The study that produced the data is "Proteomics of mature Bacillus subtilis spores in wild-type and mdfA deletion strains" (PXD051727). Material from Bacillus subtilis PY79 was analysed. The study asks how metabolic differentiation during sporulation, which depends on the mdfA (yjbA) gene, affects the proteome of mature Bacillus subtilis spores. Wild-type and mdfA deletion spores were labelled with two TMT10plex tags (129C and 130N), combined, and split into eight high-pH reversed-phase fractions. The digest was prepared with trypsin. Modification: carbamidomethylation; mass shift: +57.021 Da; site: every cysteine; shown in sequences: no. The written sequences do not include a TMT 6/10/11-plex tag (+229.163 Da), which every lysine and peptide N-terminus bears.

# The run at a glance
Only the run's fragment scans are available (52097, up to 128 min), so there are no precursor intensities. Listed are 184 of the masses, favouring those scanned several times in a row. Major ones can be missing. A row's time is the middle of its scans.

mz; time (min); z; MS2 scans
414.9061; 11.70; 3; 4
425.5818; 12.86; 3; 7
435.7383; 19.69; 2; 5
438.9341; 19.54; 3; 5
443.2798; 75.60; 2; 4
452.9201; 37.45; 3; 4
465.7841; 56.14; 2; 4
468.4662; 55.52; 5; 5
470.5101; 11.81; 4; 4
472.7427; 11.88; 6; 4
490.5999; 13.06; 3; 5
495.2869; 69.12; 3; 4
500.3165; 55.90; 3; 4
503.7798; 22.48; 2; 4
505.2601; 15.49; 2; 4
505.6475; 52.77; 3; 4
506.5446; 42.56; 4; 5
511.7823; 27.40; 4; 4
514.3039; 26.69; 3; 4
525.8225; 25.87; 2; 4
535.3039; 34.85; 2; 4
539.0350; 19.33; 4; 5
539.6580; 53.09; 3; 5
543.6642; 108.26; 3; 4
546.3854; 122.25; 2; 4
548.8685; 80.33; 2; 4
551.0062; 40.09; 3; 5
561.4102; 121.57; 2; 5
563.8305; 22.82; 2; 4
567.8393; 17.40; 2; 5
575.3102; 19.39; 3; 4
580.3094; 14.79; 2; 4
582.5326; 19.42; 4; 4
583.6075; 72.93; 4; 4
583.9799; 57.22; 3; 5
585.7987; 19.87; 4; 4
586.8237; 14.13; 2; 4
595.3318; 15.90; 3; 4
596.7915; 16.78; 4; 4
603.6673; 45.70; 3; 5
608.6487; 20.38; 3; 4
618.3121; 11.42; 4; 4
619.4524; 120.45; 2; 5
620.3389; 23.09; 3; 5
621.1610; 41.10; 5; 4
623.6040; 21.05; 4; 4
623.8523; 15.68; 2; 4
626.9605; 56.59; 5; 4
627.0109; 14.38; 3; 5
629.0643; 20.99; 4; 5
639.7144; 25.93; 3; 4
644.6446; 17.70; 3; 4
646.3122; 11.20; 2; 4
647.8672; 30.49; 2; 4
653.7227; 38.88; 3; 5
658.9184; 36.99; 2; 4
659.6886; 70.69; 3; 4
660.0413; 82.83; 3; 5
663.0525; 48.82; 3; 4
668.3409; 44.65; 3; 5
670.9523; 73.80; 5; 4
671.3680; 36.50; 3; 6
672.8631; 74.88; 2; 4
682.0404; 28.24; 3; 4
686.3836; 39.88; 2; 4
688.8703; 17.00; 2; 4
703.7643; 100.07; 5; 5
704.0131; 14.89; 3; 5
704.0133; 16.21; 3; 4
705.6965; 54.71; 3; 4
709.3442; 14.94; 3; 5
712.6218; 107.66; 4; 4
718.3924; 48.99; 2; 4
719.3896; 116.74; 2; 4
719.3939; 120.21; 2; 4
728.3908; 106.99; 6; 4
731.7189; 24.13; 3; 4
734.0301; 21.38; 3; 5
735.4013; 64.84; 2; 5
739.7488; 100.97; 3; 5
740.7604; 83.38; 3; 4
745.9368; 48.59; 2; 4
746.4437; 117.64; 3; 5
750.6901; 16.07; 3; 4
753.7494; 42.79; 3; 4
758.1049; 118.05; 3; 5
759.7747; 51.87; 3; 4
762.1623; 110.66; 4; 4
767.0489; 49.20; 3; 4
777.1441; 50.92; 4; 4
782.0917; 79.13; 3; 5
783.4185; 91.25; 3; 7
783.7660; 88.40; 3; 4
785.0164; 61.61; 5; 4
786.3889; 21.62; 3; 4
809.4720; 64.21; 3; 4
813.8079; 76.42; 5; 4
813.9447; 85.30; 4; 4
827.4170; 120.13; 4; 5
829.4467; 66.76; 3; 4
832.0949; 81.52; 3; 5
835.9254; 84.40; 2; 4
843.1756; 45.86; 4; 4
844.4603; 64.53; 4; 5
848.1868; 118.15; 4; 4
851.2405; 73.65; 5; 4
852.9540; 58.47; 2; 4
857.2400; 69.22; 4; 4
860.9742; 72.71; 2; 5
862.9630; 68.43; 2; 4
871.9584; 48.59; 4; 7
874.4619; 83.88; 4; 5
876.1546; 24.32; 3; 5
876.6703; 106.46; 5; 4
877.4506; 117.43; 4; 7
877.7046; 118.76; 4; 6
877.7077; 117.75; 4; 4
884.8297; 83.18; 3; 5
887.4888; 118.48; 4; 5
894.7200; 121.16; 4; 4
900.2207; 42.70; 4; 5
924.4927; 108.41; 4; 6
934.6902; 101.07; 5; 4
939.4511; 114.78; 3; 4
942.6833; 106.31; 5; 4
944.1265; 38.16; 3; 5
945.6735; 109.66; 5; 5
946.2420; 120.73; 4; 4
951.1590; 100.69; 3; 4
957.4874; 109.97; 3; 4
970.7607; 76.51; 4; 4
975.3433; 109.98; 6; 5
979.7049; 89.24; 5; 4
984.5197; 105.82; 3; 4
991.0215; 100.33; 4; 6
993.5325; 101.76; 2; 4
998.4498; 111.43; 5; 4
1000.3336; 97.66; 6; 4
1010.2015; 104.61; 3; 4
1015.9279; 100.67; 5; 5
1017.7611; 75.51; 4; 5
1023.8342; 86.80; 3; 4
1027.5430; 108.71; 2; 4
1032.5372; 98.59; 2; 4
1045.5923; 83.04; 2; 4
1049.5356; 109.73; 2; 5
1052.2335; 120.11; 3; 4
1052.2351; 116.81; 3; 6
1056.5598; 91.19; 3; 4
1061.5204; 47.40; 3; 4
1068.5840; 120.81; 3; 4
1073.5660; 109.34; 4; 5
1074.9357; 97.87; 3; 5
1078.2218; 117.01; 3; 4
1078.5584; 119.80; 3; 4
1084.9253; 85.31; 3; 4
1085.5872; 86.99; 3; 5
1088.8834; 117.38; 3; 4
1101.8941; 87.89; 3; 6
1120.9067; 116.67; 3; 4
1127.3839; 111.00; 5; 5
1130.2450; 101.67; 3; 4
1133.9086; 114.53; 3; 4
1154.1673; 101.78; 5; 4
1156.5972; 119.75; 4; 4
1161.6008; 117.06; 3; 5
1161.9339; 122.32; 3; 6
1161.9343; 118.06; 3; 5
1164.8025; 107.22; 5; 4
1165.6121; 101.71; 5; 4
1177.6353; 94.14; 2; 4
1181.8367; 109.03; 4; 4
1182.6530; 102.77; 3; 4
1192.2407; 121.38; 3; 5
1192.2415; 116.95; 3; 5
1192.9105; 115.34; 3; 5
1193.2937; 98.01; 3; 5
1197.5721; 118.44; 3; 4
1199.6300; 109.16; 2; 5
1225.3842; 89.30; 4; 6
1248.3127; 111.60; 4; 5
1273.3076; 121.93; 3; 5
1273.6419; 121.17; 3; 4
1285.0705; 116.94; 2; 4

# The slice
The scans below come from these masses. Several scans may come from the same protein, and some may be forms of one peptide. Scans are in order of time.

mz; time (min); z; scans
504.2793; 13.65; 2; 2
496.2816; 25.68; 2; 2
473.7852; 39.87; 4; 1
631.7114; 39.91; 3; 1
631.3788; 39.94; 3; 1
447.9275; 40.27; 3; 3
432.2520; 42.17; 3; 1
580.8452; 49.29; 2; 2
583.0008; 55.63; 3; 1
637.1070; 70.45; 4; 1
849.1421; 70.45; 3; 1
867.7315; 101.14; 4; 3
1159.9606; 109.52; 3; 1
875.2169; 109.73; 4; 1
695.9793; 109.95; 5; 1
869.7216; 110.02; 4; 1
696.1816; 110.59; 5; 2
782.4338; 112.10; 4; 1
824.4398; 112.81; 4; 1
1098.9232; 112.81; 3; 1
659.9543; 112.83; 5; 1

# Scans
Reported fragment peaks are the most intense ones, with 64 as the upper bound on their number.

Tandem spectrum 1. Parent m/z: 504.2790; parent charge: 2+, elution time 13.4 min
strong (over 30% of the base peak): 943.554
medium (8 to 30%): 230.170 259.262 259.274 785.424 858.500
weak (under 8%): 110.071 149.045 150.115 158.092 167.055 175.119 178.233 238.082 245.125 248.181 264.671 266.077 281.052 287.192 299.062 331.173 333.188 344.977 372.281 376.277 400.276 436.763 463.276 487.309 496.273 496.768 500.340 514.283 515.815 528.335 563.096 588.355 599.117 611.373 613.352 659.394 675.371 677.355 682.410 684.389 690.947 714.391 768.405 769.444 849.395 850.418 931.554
Labelled peaks: 158.092 [y(1)-NH3] | 175.119 [y(1)] | 230.170 [tag ion] | 245.125 [y(2)-NH3] | 287.192 [b(1)] | 333.188 [y(3)] | 372.281 [a(2)] | 400.276 [b(2)] | 500.340 [a(3)] | 528.335 [b(3)] | 611.373 [b(4)-CH4SO] | 675.371 [b(4)] | 682.410 [b(5)-CH4SO] | 769.444 [b(6)-CH4SO]
Interpretation: GIQM[+15.9949]ASR, probable, 90%

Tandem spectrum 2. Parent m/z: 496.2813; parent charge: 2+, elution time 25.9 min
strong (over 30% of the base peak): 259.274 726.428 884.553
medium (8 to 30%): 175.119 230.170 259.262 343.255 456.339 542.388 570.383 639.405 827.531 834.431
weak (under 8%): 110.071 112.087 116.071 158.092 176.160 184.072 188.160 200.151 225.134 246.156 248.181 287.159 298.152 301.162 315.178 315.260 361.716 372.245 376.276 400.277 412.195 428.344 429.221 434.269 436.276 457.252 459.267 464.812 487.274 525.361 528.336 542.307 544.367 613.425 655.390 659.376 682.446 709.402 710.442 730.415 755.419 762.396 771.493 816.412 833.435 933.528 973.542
Against scan 1, this peptide measures about 16.00 Da lighter. Recurring here: scan 1's b(2), b(3) and y(1). Moved by the same mass: scan 1's b(4) to 659.376.
Labelled peaks: 112.087 [R-NH3 immonium] | 158.092 [y(1)-NH3] | 175.119 [y(1)] | 230.170 [tag ion] | 315.178 [y(3)-H2O] | 400.277 [b(2)] | 487.274 [precursor-H2O 2+] | 528.336 [b(3)] | 659.376 [b(4)] | 730.415 [b(5)]
Interpretation: GIQMASR, probable, 90%

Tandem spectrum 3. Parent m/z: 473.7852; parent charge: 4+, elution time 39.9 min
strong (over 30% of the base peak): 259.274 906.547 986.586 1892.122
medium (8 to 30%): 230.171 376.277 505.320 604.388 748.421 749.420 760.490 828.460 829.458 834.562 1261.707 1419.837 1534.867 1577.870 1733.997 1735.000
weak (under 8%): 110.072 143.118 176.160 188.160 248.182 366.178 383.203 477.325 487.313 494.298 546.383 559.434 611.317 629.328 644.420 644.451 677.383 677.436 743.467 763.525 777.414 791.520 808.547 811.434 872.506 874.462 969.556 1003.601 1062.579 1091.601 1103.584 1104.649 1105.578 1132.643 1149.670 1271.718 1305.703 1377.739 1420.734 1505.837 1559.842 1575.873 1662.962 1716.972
Labelled peaks: 230.171 [tag ion] | 376.277 [y(1)] | 383.203 [int(PER)] | 487.313 [y(2)-H2O] | 505.320 [y(2)] | 559.434 [a(1)] | 604.388 [y(3)] | 611.317 [int(PERVE)] | 644.451 [b(2)] | 743.467 [y(4)-NH3] | 760.490 [y(4)] | 763.525 [a(3)] | 791.520 [b(3)] | 872.506 [y(5)-NH3] | 906.547 [b(4)] | 969.556 [y(6)-NH3] | 986.586 [y(6)] | 1003.601 [b(5)] | 1104.649 [a(6)] | 1132.643 [b(6)] | 1271.718 [b(7)-NH3] | 1305.703 [y(9)] | 1892.122 [precursor]
Interpretation: KGFDPERVEK, secure, 99%

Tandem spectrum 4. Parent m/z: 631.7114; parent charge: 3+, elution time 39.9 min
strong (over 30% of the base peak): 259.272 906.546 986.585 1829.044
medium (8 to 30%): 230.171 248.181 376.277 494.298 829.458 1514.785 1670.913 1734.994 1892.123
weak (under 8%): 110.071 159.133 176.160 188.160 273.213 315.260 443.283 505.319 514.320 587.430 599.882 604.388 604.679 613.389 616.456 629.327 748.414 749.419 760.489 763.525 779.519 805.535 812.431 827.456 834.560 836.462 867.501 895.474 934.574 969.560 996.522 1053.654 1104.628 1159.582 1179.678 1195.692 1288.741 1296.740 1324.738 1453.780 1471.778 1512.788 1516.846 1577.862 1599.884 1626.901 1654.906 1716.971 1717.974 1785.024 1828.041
Labelled peaks: 230.171 [tag ion] | 376.277 [y(1)] | 505.319 [y(2)] | 587.430 [b(1)] | 604.388 [y(3)] | 616.456 [a(2)] | 760.489 [y(4)] | 763.525 [a(3)] | 906.546 [b(4)] | 969.560 [y(6)-NH3] | 986.585 [y(6)] | 1288.741 [b(7)] | 1516.846 [b(9)] | 1892.123 [precursor]
Interpretation: KGFDPERVEK as its M+1 isotope, secure, 99%

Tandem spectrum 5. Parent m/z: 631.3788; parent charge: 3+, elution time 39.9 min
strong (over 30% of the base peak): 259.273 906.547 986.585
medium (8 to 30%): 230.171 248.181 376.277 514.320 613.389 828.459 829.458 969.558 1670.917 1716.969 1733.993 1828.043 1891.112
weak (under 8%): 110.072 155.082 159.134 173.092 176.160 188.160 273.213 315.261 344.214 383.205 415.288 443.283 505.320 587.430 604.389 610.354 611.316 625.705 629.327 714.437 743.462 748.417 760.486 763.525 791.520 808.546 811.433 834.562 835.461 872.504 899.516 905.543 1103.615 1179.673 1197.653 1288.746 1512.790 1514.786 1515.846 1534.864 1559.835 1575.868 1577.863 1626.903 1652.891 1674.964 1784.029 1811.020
Same neutral mass as scan 3, in a different charge state and at about the same time. Shared peaks include that scan's b(3), b(4), y(1), y(2), y(3), y(4) and y(6).
Labelled peaks: 230.171 [tag ion] | 376.277 [y(1)] | 383.205 [int(PER)] | 505.320 [y(2)] | 587.430 [b(1)] | 604.389 [y(3)] | 611.316 [int(PERVE)] | 625.705 [precursor-NH3 3+] | 743.462 [y(4)-NH3] | 760.486 [y(4)] | 763.525 [a(3)] | 791.520 [b(3)] | 872.504 [y(5)-NH3] | 906.547 [b(4)] | 969.558 [y(6)-NH3] | 986.585 [y(6)] | 1288.746 [b(7)]
Interpretation: KGFDPERVEK, secure, 99%

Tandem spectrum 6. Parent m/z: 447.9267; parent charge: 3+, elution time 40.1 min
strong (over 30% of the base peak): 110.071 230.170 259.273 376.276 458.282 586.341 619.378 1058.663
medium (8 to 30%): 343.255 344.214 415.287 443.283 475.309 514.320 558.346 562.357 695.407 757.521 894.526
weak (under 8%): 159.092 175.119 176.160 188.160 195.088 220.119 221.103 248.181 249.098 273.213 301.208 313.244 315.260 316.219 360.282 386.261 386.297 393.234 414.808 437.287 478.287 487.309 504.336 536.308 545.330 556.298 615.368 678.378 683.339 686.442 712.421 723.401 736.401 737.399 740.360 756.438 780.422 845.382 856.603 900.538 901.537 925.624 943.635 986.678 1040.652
Labelled peaks: 110.071 [H immonium] | 159.092 [W immonium] | 195.088 [int(HG)] | 230.170 [tag ion] | 315.260 [a(1)] | 343.255 [b(1)] | 376.276 [y(1)] | 458.282 [b(2)] | 545.330 [y(2)-NH3] | 558.346 [a(3)] | 562.357 [y(2)] | 586.341 [b(3)] | 619.378 [y(3)] | 695.407 [a(4)] | 723.401 [b(4)] | 756.438 [y(4)] | 780.422 [b(5)]
Interpretation: LN[+0.9840]QHGWK, secure, 99%

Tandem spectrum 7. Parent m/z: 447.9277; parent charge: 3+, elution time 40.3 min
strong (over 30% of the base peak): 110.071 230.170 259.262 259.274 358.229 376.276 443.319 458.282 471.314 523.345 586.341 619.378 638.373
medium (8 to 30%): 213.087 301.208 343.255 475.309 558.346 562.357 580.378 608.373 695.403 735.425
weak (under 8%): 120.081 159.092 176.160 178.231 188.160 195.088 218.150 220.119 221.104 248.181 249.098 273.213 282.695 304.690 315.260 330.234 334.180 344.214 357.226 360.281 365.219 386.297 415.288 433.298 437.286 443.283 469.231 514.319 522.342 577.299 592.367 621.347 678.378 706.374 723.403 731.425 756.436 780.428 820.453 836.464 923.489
The same precursor as scan 6 and at about the same time. The peaks in common include scan 6's b(2), b(3), b(4), b(5), y(1), y(2), y(3) and y(4).
Labelled peaks: 110.071 [H immonium] | 159.092 [W immonium] | 230.170 [tag ion] | 315.260 [a(1)] | 343.255 [b(1)] | 376.276 [y(1)] | 458.282 [b(2)] | 558.346 [a(3)] | 562.357 [y(2)] | 586.341 [b(3)] | 619.378 [y(3)] | 695.403 [a(4)] | 706.374 [b(4)-NH3] | 723.403 [b(4)] | 756.436 [y(4)] | 780.428 [b(5)]
Interpretation: LN[+0.9840]QHGWK, secure, 99%

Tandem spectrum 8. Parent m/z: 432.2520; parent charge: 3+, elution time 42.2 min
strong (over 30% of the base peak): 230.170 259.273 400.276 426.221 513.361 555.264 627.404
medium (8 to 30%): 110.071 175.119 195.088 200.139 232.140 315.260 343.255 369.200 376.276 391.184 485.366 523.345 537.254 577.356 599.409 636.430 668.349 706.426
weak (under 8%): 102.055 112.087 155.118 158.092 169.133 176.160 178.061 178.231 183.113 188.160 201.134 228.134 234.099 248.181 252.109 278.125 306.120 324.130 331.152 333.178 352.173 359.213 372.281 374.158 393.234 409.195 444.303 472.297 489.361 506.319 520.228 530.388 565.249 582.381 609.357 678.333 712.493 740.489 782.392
Labelled peaks: 102.055 [E immonium] | 110.071 [H immonium] | 112.087 [R-NH3 immonium] | 158.092 [y(1)-NH3] | 175.119 [y(1)] | 195.088 [int(GH)] | 200.139 [int(IN-CO)] | 228.134 [int(IN)] | 230.170 [tag ion] | 232.140 [y(2)] | 252.109 [int(GHG)] | 306.120 [int(EGH-H2O)] | 315.260 [a(1)] | 324.130 [int(EGH)] | 343.255 [b(1)] | 352.173 [y(3)-NH3] | 369.200 [y(3)] | 372.281 [a(2)] | 400.276 [b(2)] | 409.195 [y(4)-NH3] | 426.221 [y(4)] | 485.366 [a(3)] | 513.361 [b(3)] | 537.254 [y(5)-H2O] | 555.264 [y(5)] | 599.409 [a(4)] | 627.404 [b(4)] | 668.349 [y(6)] | 712.493 [a(5)] | 740.489 [b(5)] | 782.392 [y(7)]
Interpretation: IGINLEGHGR, secure, 99%

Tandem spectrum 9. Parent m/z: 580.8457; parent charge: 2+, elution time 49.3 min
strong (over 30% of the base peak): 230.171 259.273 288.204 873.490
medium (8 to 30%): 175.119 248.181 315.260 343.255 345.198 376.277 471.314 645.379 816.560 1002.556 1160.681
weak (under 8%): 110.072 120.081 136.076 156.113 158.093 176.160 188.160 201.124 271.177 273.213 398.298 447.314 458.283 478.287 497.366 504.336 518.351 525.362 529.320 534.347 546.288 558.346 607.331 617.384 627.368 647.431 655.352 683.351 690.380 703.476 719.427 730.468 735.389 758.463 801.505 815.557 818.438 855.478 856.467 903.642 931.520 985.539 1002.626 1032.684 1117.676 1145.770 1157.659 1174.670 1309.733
Labelled peaks: 158.093 [y(1)-NH3] | 175.119 [y(1)] | 230.171 [tag ion] | 271.177 [y(2)-NH3] | 288.204 [y(2)] | 315.260 [a(1)] | 343.255 [b(1)] | 471.314 [b(2)] | 558.346 [b(3)] | 617.384 [a(4)] | 627.368 [b(4)-H2O] | 645.379 [b(4)] | 690.380 [y(6)] | 730.468 [a(5)] | 758.463 [b(5)] | 818.438 [y(7)] | 855.478 [b(6)-H2O] | 856.467 [b(6)-NH3] | 873.490 [b(6)] | 1160.681 [precursor]
Interpretation: LQSSLDLR, secure, 99%

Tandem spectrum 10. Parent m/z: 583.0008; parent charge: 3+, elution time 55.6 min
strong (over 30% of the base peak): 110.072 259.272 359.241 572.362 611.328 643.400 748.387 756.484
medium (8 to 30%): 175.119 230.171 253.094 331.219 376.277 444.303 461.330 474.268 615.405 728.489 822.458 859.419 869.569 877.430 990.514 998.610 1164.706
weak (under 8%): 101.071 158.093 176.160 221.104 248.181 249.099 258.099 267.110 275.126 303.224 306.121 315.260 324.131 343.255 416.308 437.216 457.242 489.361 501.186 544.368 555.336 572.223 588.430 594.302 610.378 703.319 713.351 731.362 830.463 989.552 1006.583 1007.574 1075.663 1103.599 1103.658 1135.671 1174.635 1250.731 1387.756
Labelled peaks: 101.071 [Q immonium] | 110.072 [H immonium] | 158.093 [y(1)-NH3] | 175.119 [y(1)] | 230.171 [tag ion] | 249.099 [int(EH-H2O)] | 253.094 [int(HD)] | 267.110 [int(EH)] | 275.126 [int(HH)] | 303.224 [a(1)] | 324.131 [int(HDA)] | 331.219 [b(1)] | 359.241 [y(3)] | 416.308 [a(2)] | 437.216 [int(HDAL)] | 444.303 [b(2)] | 457.242 [y(4)-NH3] | 474.268 [y(4)] | 544.368 [a(3)] | 555.336 [b(3)-NH3] | 572.362 [b(3)] | 594.302 [y(5)-NH3] | 611.328 [y(5)] | 615.405 [a(4)] | 643.400 [b(4)] | 728.489 [a(5)] | 731.362 [y(6)-NH3] | 748.387 [y(6)] | 756.484 [b(5)] | 859.419 [y(7)-H2O] | 869.569 [b(6)] | 877.430 [y(7)] | 990.514 [y(8)] | 998.610 [b(7)] | 1103.599 [y(9)] | 1135.671 [b(8)] | 1174.635 [y(10)] | 1387.756 [b(10)]
Interpretation: TLQALIEHHDALR as its M+1 isotope, secure, 99%

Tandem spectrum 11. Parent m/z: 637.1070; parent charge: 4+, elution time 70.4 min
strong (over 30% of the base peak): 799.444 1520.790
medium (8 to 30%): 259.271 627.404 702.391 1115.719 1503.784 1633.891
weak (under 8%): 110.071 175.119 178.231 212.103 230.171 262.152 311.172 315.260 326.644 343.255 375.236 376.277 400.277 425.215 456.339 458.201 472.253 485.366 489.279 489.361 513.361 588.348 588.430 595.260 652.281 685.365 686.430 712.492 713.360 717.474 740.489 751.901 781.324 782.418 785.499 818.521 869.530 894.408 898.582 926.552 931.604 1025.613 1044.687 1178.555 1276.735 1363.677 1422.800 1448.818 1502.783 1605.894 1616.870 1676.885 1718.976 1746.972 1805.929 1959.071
Relative to scan 8, this peptide measures about 1250.66 Da heavier. The peaks in common include scan 8's b(1), b(2), b(3), b(4), b(5) and y(1). Moved by the same mass: that scan's y(4) to 1676.885 (y(15) here), y(5) to 1805.929 (y(16) here).
Labelled peaks: 110.071 [H immonium] | 175.119 [y(1)] | 212.103 [int(PN)] | 230.171 [tag ion] | 262.152 [y(2)] | 311.172 [int(PNV)] | 315.260 [a(1)] | 343.255 [b(1)] | 375.236 [y(3)] | 400.277 [b(2)] | 425.215 [int(PNVN)] | 458.201 [int(GRED)] | 472.253 [y(4)-NH3] | 485.366 [a(3)] | 489.279 [y(4)] | 513.361 [b(3)] | 588.348 [y(5)] | 627.404 [b(4)] | 685.365 [y(6)-NH3] | 702.391 [y(6)] | 712.492 [a(5)] | 740.489 [b(5)] | 751.901 [b(12)-H2O 2+] | 782.418 [y(7)-NH3] | 799.444 [y(7)] | 869.530 [b(6)] | 926.552 [b(7)] | 1025.613 [y(9)] | 1276.735 [b(10)] | 1502.783 [b(12)-H2O] | 1503.784 [b(12)-NH3] | 1605.894 [a(13)] | 1616.870 [b(13)-NH3] | 1633.891 [b(13)] | 1676.885 [y(15)] | 1718.976 [a(14)] | 1746.972 [b(14)] | 1805.929 [y(16)]
Interpretation: IGINLEGHGREDIIPNVNISR, secure, 99%
Apparently also in the isolation window: LITEVIK (2+), giving 376.277 [y(1)] | 456.339 [b(2)] | 489.361 [y(2)] | 588.430 [y(3)] | 686.430 [b(4)] | 717.474 [y(4)] | 785.499 [b(5)] | 818.521 [y(5)] | 898.582 [b(6)] | 931.604 [y(6)]

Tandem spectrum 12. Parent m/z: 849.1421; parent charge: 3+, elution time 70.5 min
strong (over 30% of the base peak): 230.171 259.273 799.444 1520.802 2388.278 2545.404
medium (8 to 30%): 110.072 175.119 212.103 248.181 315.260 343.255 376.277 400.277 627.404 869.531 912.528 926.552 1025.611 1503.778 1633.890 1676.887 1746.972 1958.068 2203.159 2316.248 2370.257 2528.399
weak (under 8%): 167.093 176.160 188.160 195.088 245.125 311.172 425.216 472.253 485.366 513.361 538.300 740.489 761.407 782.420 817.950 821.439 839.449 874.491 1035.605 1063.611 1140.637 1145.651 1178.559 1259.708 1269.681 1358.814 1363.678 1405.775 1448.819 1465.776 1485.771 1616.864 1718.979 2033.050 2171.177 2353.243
Same neutral mass as scan 11, at another charge and at about the same time. The peaks in common include scan 11's b(6), b(7), b(13), b(14), y(1), y(7), y(9) and y(15).
Labelled peaks: 110.072 [H immonium] | 167.093 [int(GH-CO)] | 175.119 [y(1)] | 195.088 [int(GH)] | 212.103 [int(PN)] | 230.171 [tag ion] | 245.125 [y(2)-NH3] | 311.172 [int(PNV)] | 315.260 [a(1)] | 343.255 [b(1)] | 400.277 [b(2)] | 425.216 [int(PNVN)] | 472.253 [y(4)-NH3] | 485.366 [a(3)] | 513.361 [b(3)] | 538.300 [int(PNVNI)] | 627.404 [b(4)] | 740.489 [b(5)] | 782.420 [y(7)-NH3] | 799.444 [y(7)] | 869.531 [b(6)] | 912.528 [y(8)] | 926.552 [b(7)] | 1025.611 [y(9)] | 1063.611 [b(8)] | 1140.637 [y(10)] | 1259.708 [b(10)-NH3] | 1269.681 [y(11)] | 1405.775 [b(11)] | 1465.776 [y(13)-NH3] | 1503.778 [b(12)-NH3] | 1520.802 [b(12)] | 1616.864 [b(13)-NH3] | 1633.890 [b(13)] | 1676.887 [y(15)] | 1718.979 [a(14)] | 1746.972 [b(14)] | 1958.068 [b(16)] | 2033.050 [y(18)] | 2171.177 [b(18)] | 2203.159 [y(20)] | 2545.404 [precursor]
Interpretation: IGINLEGHGREDIIPNVNISR, secure, 99%

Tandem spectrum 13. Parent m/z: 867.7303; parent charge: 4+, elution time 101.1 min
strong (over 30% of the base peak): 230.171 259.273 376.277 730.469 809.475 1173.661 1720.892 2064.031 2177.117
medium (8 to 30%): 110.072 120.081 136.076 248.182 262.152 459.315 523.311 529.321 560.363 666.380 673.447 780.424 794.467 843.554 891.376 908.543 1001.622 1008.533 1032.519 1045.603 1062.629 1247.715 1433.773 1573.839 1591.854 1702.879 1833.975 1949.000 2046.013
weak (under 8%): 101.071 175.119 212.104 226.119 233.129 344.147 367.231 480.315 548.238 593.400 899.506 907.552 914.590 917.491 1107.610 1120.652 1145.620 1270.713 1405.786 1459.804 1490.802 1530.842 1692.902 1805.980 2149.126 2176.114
Labelled peaks: 101.071 [Q immonium] | 110.072 [H immonium] | 136.076 [Y immonium] | 226.119 [int(QP)] | 230.171 [tag ion] | 344.147 [int(IN[+0.9840]D)] | 367.231 [b(1)] | 376.277 [y(1)] | 459.315 [y(2)-CH4SO] | 480.315 [b(2)] | 523.311 [y(2)] | 548.238 [int(PYGTE)] | 560.363 [y(3)-CH4SO] | 593.400 [b(3)] | 673.447 [y(4)-CH4SO] | 730.469 [y(5)-CH4SO] | 794.467 [y(5)] | 809.475 [b(5)] | 843.554 [y(6)-CH4SO] | 907.552 [y(6)] | 908.543 [b(6)] | 914.590 [y(7)-CH4SO] | 917.491 [b(14) 2+] | 1001.622 [y(8)-CH4SO] | 1032.519 [b(16) 2+] | 1045.603 [b(7)] | 1173.661 [b(8)] | 1270.713 [b(9)] | 1405.786 [a(10)] | 1433.773 [b(10)] | 1490.802 [b(11)] | 1573.839 [b(12)-H2O] | 1591.854 [b(12)] | 1692.902 [a(13)] | 1702.879 [b(13)-H2O] | 1720.892 [b(13)] | 1805.980 [a(14)] | 1833.975 [b(14)] | 1949.000 [b(15)] | 2046.013 [b(16)-H2O] | 2064.031 [b(16)] | 2149.126 [a(17)] | 2177.117 [b(17)]
Interpretation: HLLTDVHQPYGTEIN[+0.9840]DILLSALGLTM[+15.9949]K, probable, 95%

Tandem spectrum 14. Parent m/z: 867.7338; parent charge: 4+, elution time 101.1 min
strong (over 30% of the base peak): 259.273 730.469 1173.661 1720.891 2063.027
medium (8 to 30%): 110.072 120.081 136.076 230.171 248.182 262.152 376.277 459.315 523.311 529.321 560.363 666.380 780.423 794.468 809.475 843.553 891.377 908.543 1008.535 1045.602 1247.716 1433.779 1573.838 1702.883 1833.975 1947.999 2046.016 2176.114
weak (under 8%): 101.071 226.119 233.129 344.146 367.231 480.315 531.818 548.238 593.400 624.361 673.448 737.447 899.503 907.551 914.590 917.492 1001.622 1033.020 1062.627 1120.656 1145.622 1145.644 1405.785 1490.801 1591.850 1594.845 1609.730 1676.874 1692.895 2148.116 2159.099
Labelled peaks: 101.071 [Q immonium] | 110.072 [H immonium] | 136.076 [Y immonium] | 226.119 [int(QP)] | 230.171 [tag ion] | 367.231 [b(1)] | 376.277 [y(1)] | 459.315 [y(2)-CH4SO] | 480.315 [b(2)] | 523.311 [y(2)] | 548.238 [int(PYGTE)] | 560.363 [y(3)-CH4SO] | 593.400 [b(3)] | 624.361 [y(3)] | 673.448 [y(4)-CH4SO] | 730.469 [y(5)-CH4SO] | 737.447 [y(4)] | 794.468 [y(5)] | 809.475 [b(5)] | 843.553 [y(6)-CH4SO] | 907.551 [y(6)] | 908.543 [b(6)] | 914.590 [y(7)-CH4SO] | 917.492 [b(14) 2+] | 1001.622 [y(8)-CH4SO] | 1045.602 [b(7)] | 1173.661 [b(8)] | 1405.785 [a(10)] | 1433.779 [b(10)] | 1490.801 [b(11)] | 1573.838 [b(12)-H2O] | 1591.850 [b(12)] | 1692.895 [a(13)] | 1702.883 [b(13)-H2O] | 1720.891 [b(13)] | 1833.975 [b(14)] | 2046.016 [b(16)-NH3] | 2159.099 [b(17)-NH3] | 2176.114 [b(17)]
Interpretation: HLLTDVHQPYGTEINDILLSALGLTM[+15.9949]K as its M+1 isotope, secure, 98%

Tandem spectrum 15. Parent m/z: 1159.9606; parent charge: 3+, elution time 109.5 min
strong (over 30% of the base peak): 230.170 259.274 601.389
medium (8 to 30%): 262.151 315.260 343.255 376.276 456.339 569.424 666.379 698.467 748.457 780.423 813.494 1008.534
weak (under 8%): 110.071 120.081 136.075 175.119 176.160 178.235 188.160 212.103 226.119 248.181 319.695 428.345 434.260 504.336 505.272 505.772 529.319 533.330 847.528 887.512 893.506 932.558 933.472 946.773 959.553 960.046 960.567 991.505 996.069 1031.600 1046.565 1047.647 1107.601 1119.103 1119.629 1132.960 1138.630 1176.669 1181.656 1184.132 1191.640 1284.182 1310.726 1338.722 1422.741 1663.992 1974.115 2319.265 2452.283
Labelled peaks: 120.081 [F immonium] | 136.075 [Y immonium] | 226.119 [int(PQ)] | 230.170 [tag ion] | 315.260 [a(1)] | 343.255 [b(1)] | 376.276 [y(1)] | 428.345 [a(2)] | 456.339 [b(2)] | 504.336 [y(2)] | 569.424 [b(3)] | 601.389 [y(3)] | 698.467 [b(4)] | 748.457 [y(4)] | 813.494 [b(5)] | 847.528 [y(5)] | 887.512 [y(11)-H2O 2+] | 960.567 [b(6)] | 996.069 [y(13) 2+] | 1031.600 [b(7)] | 1047.647 [y(7)] | 1310.726 [a(10)] | 1338.722 [b(10)] | 1974.115 [y(13)-NH3] | 2452.283 [b(18)-CH4SO]
Interpretation: ILLEDFASGYM[+15.9949]QAEKEESLVFPQK as its M+2 isotope, secure, 98%

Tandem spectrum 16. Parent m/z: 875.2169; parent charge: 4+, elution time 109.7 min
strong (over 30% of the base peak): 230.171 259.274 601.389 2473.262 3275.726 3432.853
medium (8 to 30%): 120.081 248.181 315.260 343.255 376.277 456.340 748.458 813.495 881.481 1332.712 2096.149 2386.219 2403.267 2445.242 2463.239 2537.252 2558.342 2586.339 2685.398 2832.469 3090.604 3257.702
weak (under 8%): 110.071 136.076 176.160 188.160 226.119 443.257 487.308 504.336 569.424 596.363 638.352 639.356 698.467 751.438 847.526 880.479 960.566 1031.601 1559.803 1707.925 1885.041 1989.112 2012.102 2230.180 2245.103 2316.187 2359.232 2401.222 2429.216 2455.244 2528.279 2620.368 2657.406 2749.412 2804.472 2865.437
Labelled peaks: 120.081 [F immonium] | 136.076 [Y immonium] | 230.171 [tag ion] | 315.260 [a(1)] | 343.255 [b(1)] | 376.277 [y(1)] | 456.340 [b(2)] | 487.308 [y(2)-NH3] | 504.336 [y(2)] | 569.424 [b(3)] | 601.389 [y(3)] | 698.467 [b(4)] | 748.458 [y(4)] | 813.495 [b(5)] | 847.526 [y(5)] | 960.566 [b(6)] | 1031.601 [b(7)] | 1885.041 [y(12)] | 2096.149 [y(14)-CH4SO] | 2403.267 [y(17)-CH4SO] | 2865.437 [y(21)-CH4SO]
Interpretation: ILLEDFASGYM[+15.9949]QAEKEESLVFPQK and a sodium ion in place of a proton (+21.982 Da), position not fixed by the fragments, probable, 90%

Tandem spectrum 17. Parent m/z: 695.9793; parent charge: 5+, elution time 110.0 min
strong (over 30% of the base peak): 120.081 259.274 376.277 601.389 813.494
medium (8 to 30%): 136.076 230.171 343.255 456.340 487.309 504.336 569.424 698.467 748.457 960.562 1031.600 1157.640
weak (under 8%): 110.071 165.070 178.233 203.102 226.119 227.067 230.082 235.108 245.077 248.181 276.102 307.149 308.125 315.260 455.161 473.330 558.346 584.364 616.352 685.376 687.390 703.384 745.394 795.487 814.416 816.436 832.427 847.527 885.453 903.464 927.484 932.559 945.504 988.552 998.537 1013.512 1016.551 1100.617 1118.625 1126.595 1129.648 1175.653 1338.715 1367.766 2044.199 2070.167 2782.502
Against scan 16, this peptide measures about 21.98 Da lighter. Shared peaks include scan 16's b(5), b(6), b(7), y(1), y(2), y(3), y(4) and y(5).
Labelled peaks: 120.081 [F immonium] | 136.076 [Y immonium] | 226.119 [int(PQ)] | 227.067 [int(ED-H2O)] | 230.171 [tag ion] | 245.077 [int(ED)] | 276.102 [int(M[+15.9949]Q)] | 308.125 [int(SGY)] | 315.260 [a(1)] | 343.255 [b(1)] | 376.277 [y(1)] | 455.161 [int(SGYM[+15.9949])] | 456.340 [b(2)] | 487.309 [y(2)-NH3] | 504.336 [y(2)] | 558.346 [int(AEK)] | 569.424 [b(3)] | 584.364 [y(3)-NH3] | 601.389 [y(3)] | 616.352 [int(EKE)] | 687.390 [int(AEKE)] | 698.467 [b(4)] | 703.384 [int(KEES)] | 745.394 [int(EKEE)] | 748.457 [y(4)] | 795.487 [b(5)-H2O] | 813.494 [b(5)] | 847.527 [y(5)] | 960.562 [b(6)] | 1031.600 [b(7)] | 1100.617 [b(8)-H2O] | 1118.625 [b(8)] | 1157.640 [b(9)-H2O] | 1175.653 [b(9)] | 1338.715 [b(10)]
Interpretation: ILLEDFASGYM[+15.9949]QAEKEESLVFPQK, secure, 99%

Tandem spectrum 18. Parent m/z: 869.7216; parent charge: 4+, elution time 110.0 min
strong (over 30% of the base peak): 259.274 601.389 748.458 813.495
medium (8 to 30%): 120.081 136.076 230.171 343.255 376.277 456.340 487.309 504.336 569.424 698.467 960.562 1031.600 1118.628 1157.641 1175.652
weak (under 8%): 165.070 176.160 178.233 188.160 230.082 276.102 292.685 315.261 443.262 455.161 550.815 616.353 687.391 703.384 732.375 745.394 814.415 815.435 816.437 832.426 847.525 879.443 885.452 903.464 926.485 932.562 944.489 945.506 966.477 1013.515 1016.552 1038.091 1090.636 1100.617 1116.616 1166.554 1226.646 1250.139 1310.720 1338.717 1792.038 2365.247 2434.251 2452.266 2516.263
Same neutral mass as scan 17, in a different charge state and at about the same time. Recurring here: scan 17's b(8), b(9), b(10), y(1), y(2), y(3), y(4) and y(5).
Labelled peaks: 120.081 [F immonium] | 136.076 [Y immonium] | 230.171 [tag ion] | 276.102 [int(M[+15.9949]Q)] | 292.685 [y(3)-NH3 2+] | 315.261 [a(1)] | 343.255 [b(1)] | 376.277 [y(1)] | 455.161 [int(SGYM[+15.9949])] | 456.340 [b(2)] | 487.309 [y(2)-NH3] | 504.336 [y(2)] | 569.424 [b(3)] | 601.389 [y(3)] | 616.353 [int(EKE)] | 687.391 [int(AEKE)] | 698.467 [b(4)] | 703.384 [int(KEES)] | 745.394 [int(EKEE)] | 748.458 [y(4)] | 813.495 [b(5)] | 847.525 [y(5)] | 932.562 [a(6)] | 960.562 [b(6)] | 1031.600 [b(7)] | 1090.636 [a(8)] | 1100.617 [b(8)-H2O] | 1118.628 [b(8)] | 1157.641 [b(9)-H2O] | 1175.652 [b(9)] | 1310.720 [a(10)] | 1338.717 [b(10)] | 1792.038 [y(11)] | 2365.247 [b(17)-CH4SO] | 2452.266 [b(18)-CH4SO] | 2516.263 [b(18)]
Interpretation: ILLEDFASGYM[+15.9949]QAEKEESLVFPQK, secure, 99%

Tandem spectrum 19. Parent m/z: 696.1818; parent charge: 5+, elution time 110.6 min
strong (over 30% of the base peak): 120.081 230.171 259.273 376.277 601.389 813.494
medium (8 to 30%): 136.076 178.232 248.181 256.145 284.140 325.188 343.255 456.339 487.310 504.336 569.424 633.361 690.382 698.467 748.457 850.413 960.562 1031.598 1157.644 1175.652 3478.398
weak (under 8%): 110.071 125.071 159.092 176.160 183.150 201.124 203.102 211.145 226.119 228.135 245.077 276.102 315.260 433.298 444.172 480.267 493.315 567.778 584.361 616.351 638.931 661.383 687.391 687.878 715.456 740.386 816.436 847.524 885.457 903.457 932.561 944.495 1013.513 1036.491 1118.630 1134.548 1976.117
Labelled peaks: 120.081 [F immonium] | 136.076 [Y immonium] | 201.124 [int(SL)] | 226.119 [int(PQ)] | 230.171 [tag ion] | 245.077 [int(ED)] | 276.102 [int(M[+15.9949]Q)] | 315.260 [a(1)] | 343.255 [b(1)] | 376.277 [y(1)] | 456.339 [b(2)] | 487.310 [y(2)-NH3] | 504.336 [y(2)] | 569.424 [b(3)] | 584.361 [y(3)-NH3] | 601.389 [y(3)] | 616.351 [int(EKE)] | 687.391 [int(AEKE)] | 698.467 [b(4)] | 748.457 [y(4)] | 813.494 [b(5)] | 847.524 [y(5)] | 932.561 [a(6)] | 960.562 [b(6)] | 1031.598 [b(7)] | 1118.630 [b(8)] | 1157.644 [b(9)-H2O] | 1175.652 [b(9)]
Interpretation: ILLEDFASGYM[+15.9949]QAEKEESLVFPQK as its M+1 isotope, secure, 98%

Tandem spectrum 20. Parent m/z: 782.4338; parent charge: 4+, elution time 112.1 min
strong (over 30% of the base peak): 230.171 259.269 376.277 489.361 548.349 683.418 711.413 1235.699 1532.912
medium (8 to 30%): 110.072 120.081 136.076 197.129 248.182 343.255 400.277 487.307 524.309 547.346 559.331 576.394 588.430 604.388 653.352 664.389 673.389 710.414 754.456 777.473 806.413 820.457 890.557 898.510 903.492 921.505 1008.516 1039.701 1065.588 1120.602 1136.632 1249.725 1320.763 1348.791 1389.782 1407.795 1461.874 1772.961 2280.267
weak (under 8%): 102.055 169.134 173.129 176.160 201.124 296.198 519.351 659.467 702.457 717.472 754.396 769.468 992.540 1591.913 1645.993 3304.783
Labelled peaks: 120.081 [F immonium] | 136.076 [Y immonium] | 230.171 [tag ion] | 296.198 [int(PVV)] | 376.277 [y(1)] | 487.307 [b(3)] | 489.361 [y(2)] | 524.309 [int(PVVLD)] | 588.430 [y(3)] | 659.467 [y(4)] | 673.389 [b(4)] | 820.457 [b(5)] | 903.492 [b(6)-H2O] | 921.505 [b(6)] | 992.540 [b(7)] | 1120.602 [b(8)]
Interpretation: TVGWFTAQYPVVLDISDADASAVIK as its M+2 isotope, probable, 90%

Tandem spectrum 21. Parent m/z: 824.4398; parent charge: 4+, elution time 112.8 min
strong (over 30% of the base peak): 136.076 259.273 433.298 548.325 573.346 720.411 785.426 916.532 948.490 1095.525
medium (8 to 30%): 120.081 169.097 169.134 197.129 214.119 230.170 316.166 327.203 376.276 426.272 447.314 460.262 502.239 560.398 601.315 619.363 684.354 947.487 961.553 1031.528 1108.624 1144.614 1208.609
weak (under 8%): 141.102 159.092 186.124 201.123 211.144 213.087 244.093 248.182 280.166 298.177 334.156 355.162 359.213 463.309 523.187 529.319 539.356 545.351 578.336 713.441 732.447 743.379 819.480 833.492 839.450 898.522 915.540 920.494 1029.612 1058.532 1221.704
Labelled peaks: 120.081 [F immonium] | 136.076 [Y immonium] | 141.102 [int(PA-CO)] | 159.092 [W immonium] | 169.097 [int(PA)] | 169.134 [int(PV-CO)] | 197.129 [int(PV)] | 201.123 [int(VT)] | 211.144 [int(LP)] | 213.087 [int(PD)] | 230.170 [tag ion] | 244.093 [int(NE)] | 280.166 [int(PVT-H2O)] | 298.177 [int(PVT)] | 316.166 [int(PAF)] | 334.156 [int(FW)] | 359.213 [b(1)] | 376.276 [y(1)] | 433.298 [y(2)] | 460.262 [b(2)] | 523.187 [int(PDYM[+15.9949])] | 545.351 [a(3)] | 548.325 [y(3)] | 573.346 [b(3)] | 601.315 [int(PAFWV)] | 619.363 [y(4)] | 720.411 [y(5)] | 785.426 [b(5)] | 819.480 [y(6)] | 898.522 [y(7)-H2O] | 916.532 [y(7)] | 920.494 [a(6)] | 948.490 [b(6)] | 1029.612 [y(8)] | 1031.528 [b(7)-CH4SO] | 1095.525 [b(7)] | 1144.614 [b(8)-CH4SO] | 1208.609 [b(8)]
Interpretation: ETLPDYM[+15.9949]IPAFWVTLNELPVTAN[+0.9840]GK, secure, 99%

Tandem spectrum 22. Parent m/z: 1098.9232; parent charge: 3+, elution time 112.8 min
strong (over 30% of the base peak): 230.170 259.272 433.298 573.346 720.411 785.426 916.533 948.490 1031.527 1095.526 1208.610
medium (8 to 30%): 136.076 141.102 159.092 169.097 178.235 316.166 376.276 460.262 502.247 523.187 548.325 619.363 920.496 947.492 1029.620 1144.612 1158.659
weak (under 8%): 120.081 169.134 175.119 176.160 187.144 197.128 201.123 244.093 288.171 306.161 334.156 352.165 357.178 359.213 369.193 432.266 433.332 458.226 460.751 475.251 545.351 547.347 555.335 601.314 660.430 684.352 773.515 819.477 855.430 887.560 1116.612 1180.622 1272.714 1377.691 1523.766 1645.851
The same neutral mass as scan 21, at another charge and at about the same time. Recurring here: that scan's y(1), y(2), y(3), y(4), y(5), y(6), y(7) and y(8).
Labelled peaks: 120.081 [F immonium] | 136.076 [Y immonium] | 141.102 [int(PA-CO)] | 159.092 [W immonium] | 169.097 [int(PA)] | 169.134 [int(PV-CO)] | 197.128 [int(PV)] | 201.123 [int(VT)] | 230.170 [tag ion] | 244.093 [int(NE)] | 306.161 [int(FW-CO)] | 316.166 [int(PAF)] | 334.156 [int(FW)] | 357.178 [int(LNE)] | 359.213 [b(1)] | 376.276 [y(1)] | 432.266 [a(2)] | 433.298 [y(2)] | 458.226 [int(TLNE)] | 460.262 [b(2)] | 502.247 [int(PAFW)] | 523.187 [int(PDYM[+15.9949])] | 545.351 [a(3)] | 548.325 [y(3)] | 555.335 [b(3)-H2O] | 573.346 [b(3)] | 601.314 [int(PAFWV)] | 619.363 [y(4)] | 720.411 [y(5)] | 785.426 [b(5)] | 819.477 [y(6)] | 916.533 [y(7)] | 920.496 [a(6)] | 948.490 [b(6)] | 1029.620 [y(8)] | 1031.527 [b(7)-CH4SO] | 1095.526 [b(7)] | 1144.612 [b(8)-CH4SO] | 1158.659 [y(9)] | 1180.622 [a(8)] | 1208.610 [b(8)] | 1272.714 [y(10)] | 1523.766 [b(11)] | 1645.851 [b(12)-CH4SO]
Interpretation: ETLPDYM[+15.9949]IPAFWVTLNELPVTAN[+0.9840]GK, secure, 99%

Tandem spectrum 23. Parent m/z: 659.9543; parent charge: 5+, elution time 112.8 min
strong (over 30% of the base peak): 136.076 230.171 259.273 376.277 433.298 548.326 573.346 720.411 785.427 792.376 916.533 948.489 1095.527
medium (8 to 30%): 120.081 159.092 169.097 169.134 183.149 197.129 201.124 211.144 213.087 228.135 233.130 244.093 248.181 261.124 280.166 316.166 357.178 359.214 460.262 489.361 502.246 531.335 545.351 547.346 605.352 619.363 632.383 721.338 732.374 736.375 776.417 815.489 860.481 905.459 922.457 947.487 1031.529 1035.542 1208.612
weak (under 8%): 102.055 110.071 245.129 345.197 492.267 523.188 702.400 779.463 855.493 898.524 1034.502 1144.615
Labelled peaks: 102.055 [E immonium] | 120.081 [F immonium] | 136.076 [Y immonium] | 159.092 [W immonium] | 169.097 [int(PA)] | 169.134 [int(PV-CO)] | 183.149 [int(LP-CO)] | 197.129 [int(PV)] | 201.124 [int(VT)] | 211.144 [int(LP)] | 213.087 [int(PD)] | 228.135 [int(LN)] | 230.171 [tag ion] | 244.093 [int(NE)] | 316.166 [int(PAF)] | 357.178 [int(LNE)] | 359.214 [b(1)] | 376.277 [y(1)] | 433.298 [y(2)] | 460.262 [b(2)] | 502.246 [int(PAFW)] | 523.188 [int(PDYM[+15.9949])] | 545.351 [a(3)] | 548.326 [y(3)] | 573.346 [b(3)] | 619.363 [y(4)] | 702.400 [y(5)-H2O] | 720.411 [y(5)] | 785.427 [b(5)] | 898.524 [y(7)-H2O] | 916.533 [y(7)] | 948.489 [b(6)] | 1031.529 [b(7)-CH4SO] | 1095.527 [b(7)] | 1144.615 [b(8)-CH4SO] | 1208.612 [b(8)]
Interpretation: ETLPDYM[+15.9949]IPAFWVTLNELPVTAN[+0.9840]GK as its M+1 isotope, probable, 85%

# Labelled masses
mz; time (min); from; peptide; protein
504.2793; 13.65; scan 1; GIQM[+15.9949]ASR; srfAB (or a close relative)
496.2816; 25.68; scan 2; GIQMASR; srfAB (or a close relative)
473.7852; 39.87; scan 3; KGFDPERVEK; srfAB (or a close relative)
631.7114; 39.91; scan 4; KGFDPERVEK as its M+1 isotope; srfAB (or a close relative)
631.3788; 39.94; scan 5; KGFDPERVEK; srfAB (or a close relative)
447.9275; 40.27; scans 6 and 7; LN[+0.9840]QHGWK; srfAB (or a close relative)
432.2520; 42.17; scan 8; IGINLEGHGR; srfAB
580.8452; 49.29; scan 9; LQSSLDLR; srfAB
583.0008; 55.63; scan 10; TLQALIEHHDALR as its M+1 isotope; srfAB (or a close relative)
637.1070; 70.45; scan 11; IGINLEGHGREDIIPNVNISR; srfAB
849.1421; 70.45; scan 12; IGINLEGHGREDIIPNVNISR; srfAB
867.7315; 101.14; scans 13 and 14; HLLTDVHQPYGTEINDILLSALGLTM[+15.9949]K as its M+1 isotope; srfAB
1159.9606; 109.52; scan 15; ILLEDFASGYM[+15.9949]QAEKEESLVFPQK as its M+2 isotope; srfAB
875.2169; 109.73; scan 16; ILLEDFASGYM[+15.9949]QAEKEESLVFPQK with a sodium ion in place of a proton (+21.982 Da) (unlocalised); srfAB
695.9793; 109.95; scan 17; ILLEDFASGYM[+15.9949]QAEKEESLVFPQK; srfAB
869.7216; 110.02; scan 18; ILLEDFASGYM[+15.9949]QAEKEESLVFPQK; srfAB
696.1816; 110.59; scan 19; ILLEDFASGYM[+15.9949]QAEKEESLVFPQK as its M+1 isotope; srfAB
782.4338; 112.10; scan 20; TVGWFTAQYPVVLDISDADASAVIK as its M+2 isotope; srfAB
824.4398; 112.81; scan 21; ETLPDYM[+15.9949]IPAFWVTLNELPVTAN[+0.9840]GK; srfAB (or a close relative)
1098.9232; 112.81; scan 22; ETLPDYM[+15.9949]IPAFWVTLNELPVTAN[+0.9840]GK; srfAB (or a close relative)
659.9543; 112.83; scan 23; ETLPDYM[+15.9949]IPAFWVTLNELPVTAN[+0.9840]GK as its M+1 isotope; srfAB (or a close relative)

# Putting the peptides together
- Scans 1, 2, 3, 4, 5, 6, 7, 8, 9, 10, 11, 12, 13, 14, 15, 16, 17, 18, 19, 20, 21, 22 and 23: 11 peptides of Surfactin synthase subunit 2 (srfAB, Q04747). These scans cover residues 2990-3014, 3072-3085, 3151-3173, 3221-3228, 3262-3285, 3351-3377 and 3385-3430 of its 3583 residues. 5 of the peptides could also come from a close relative.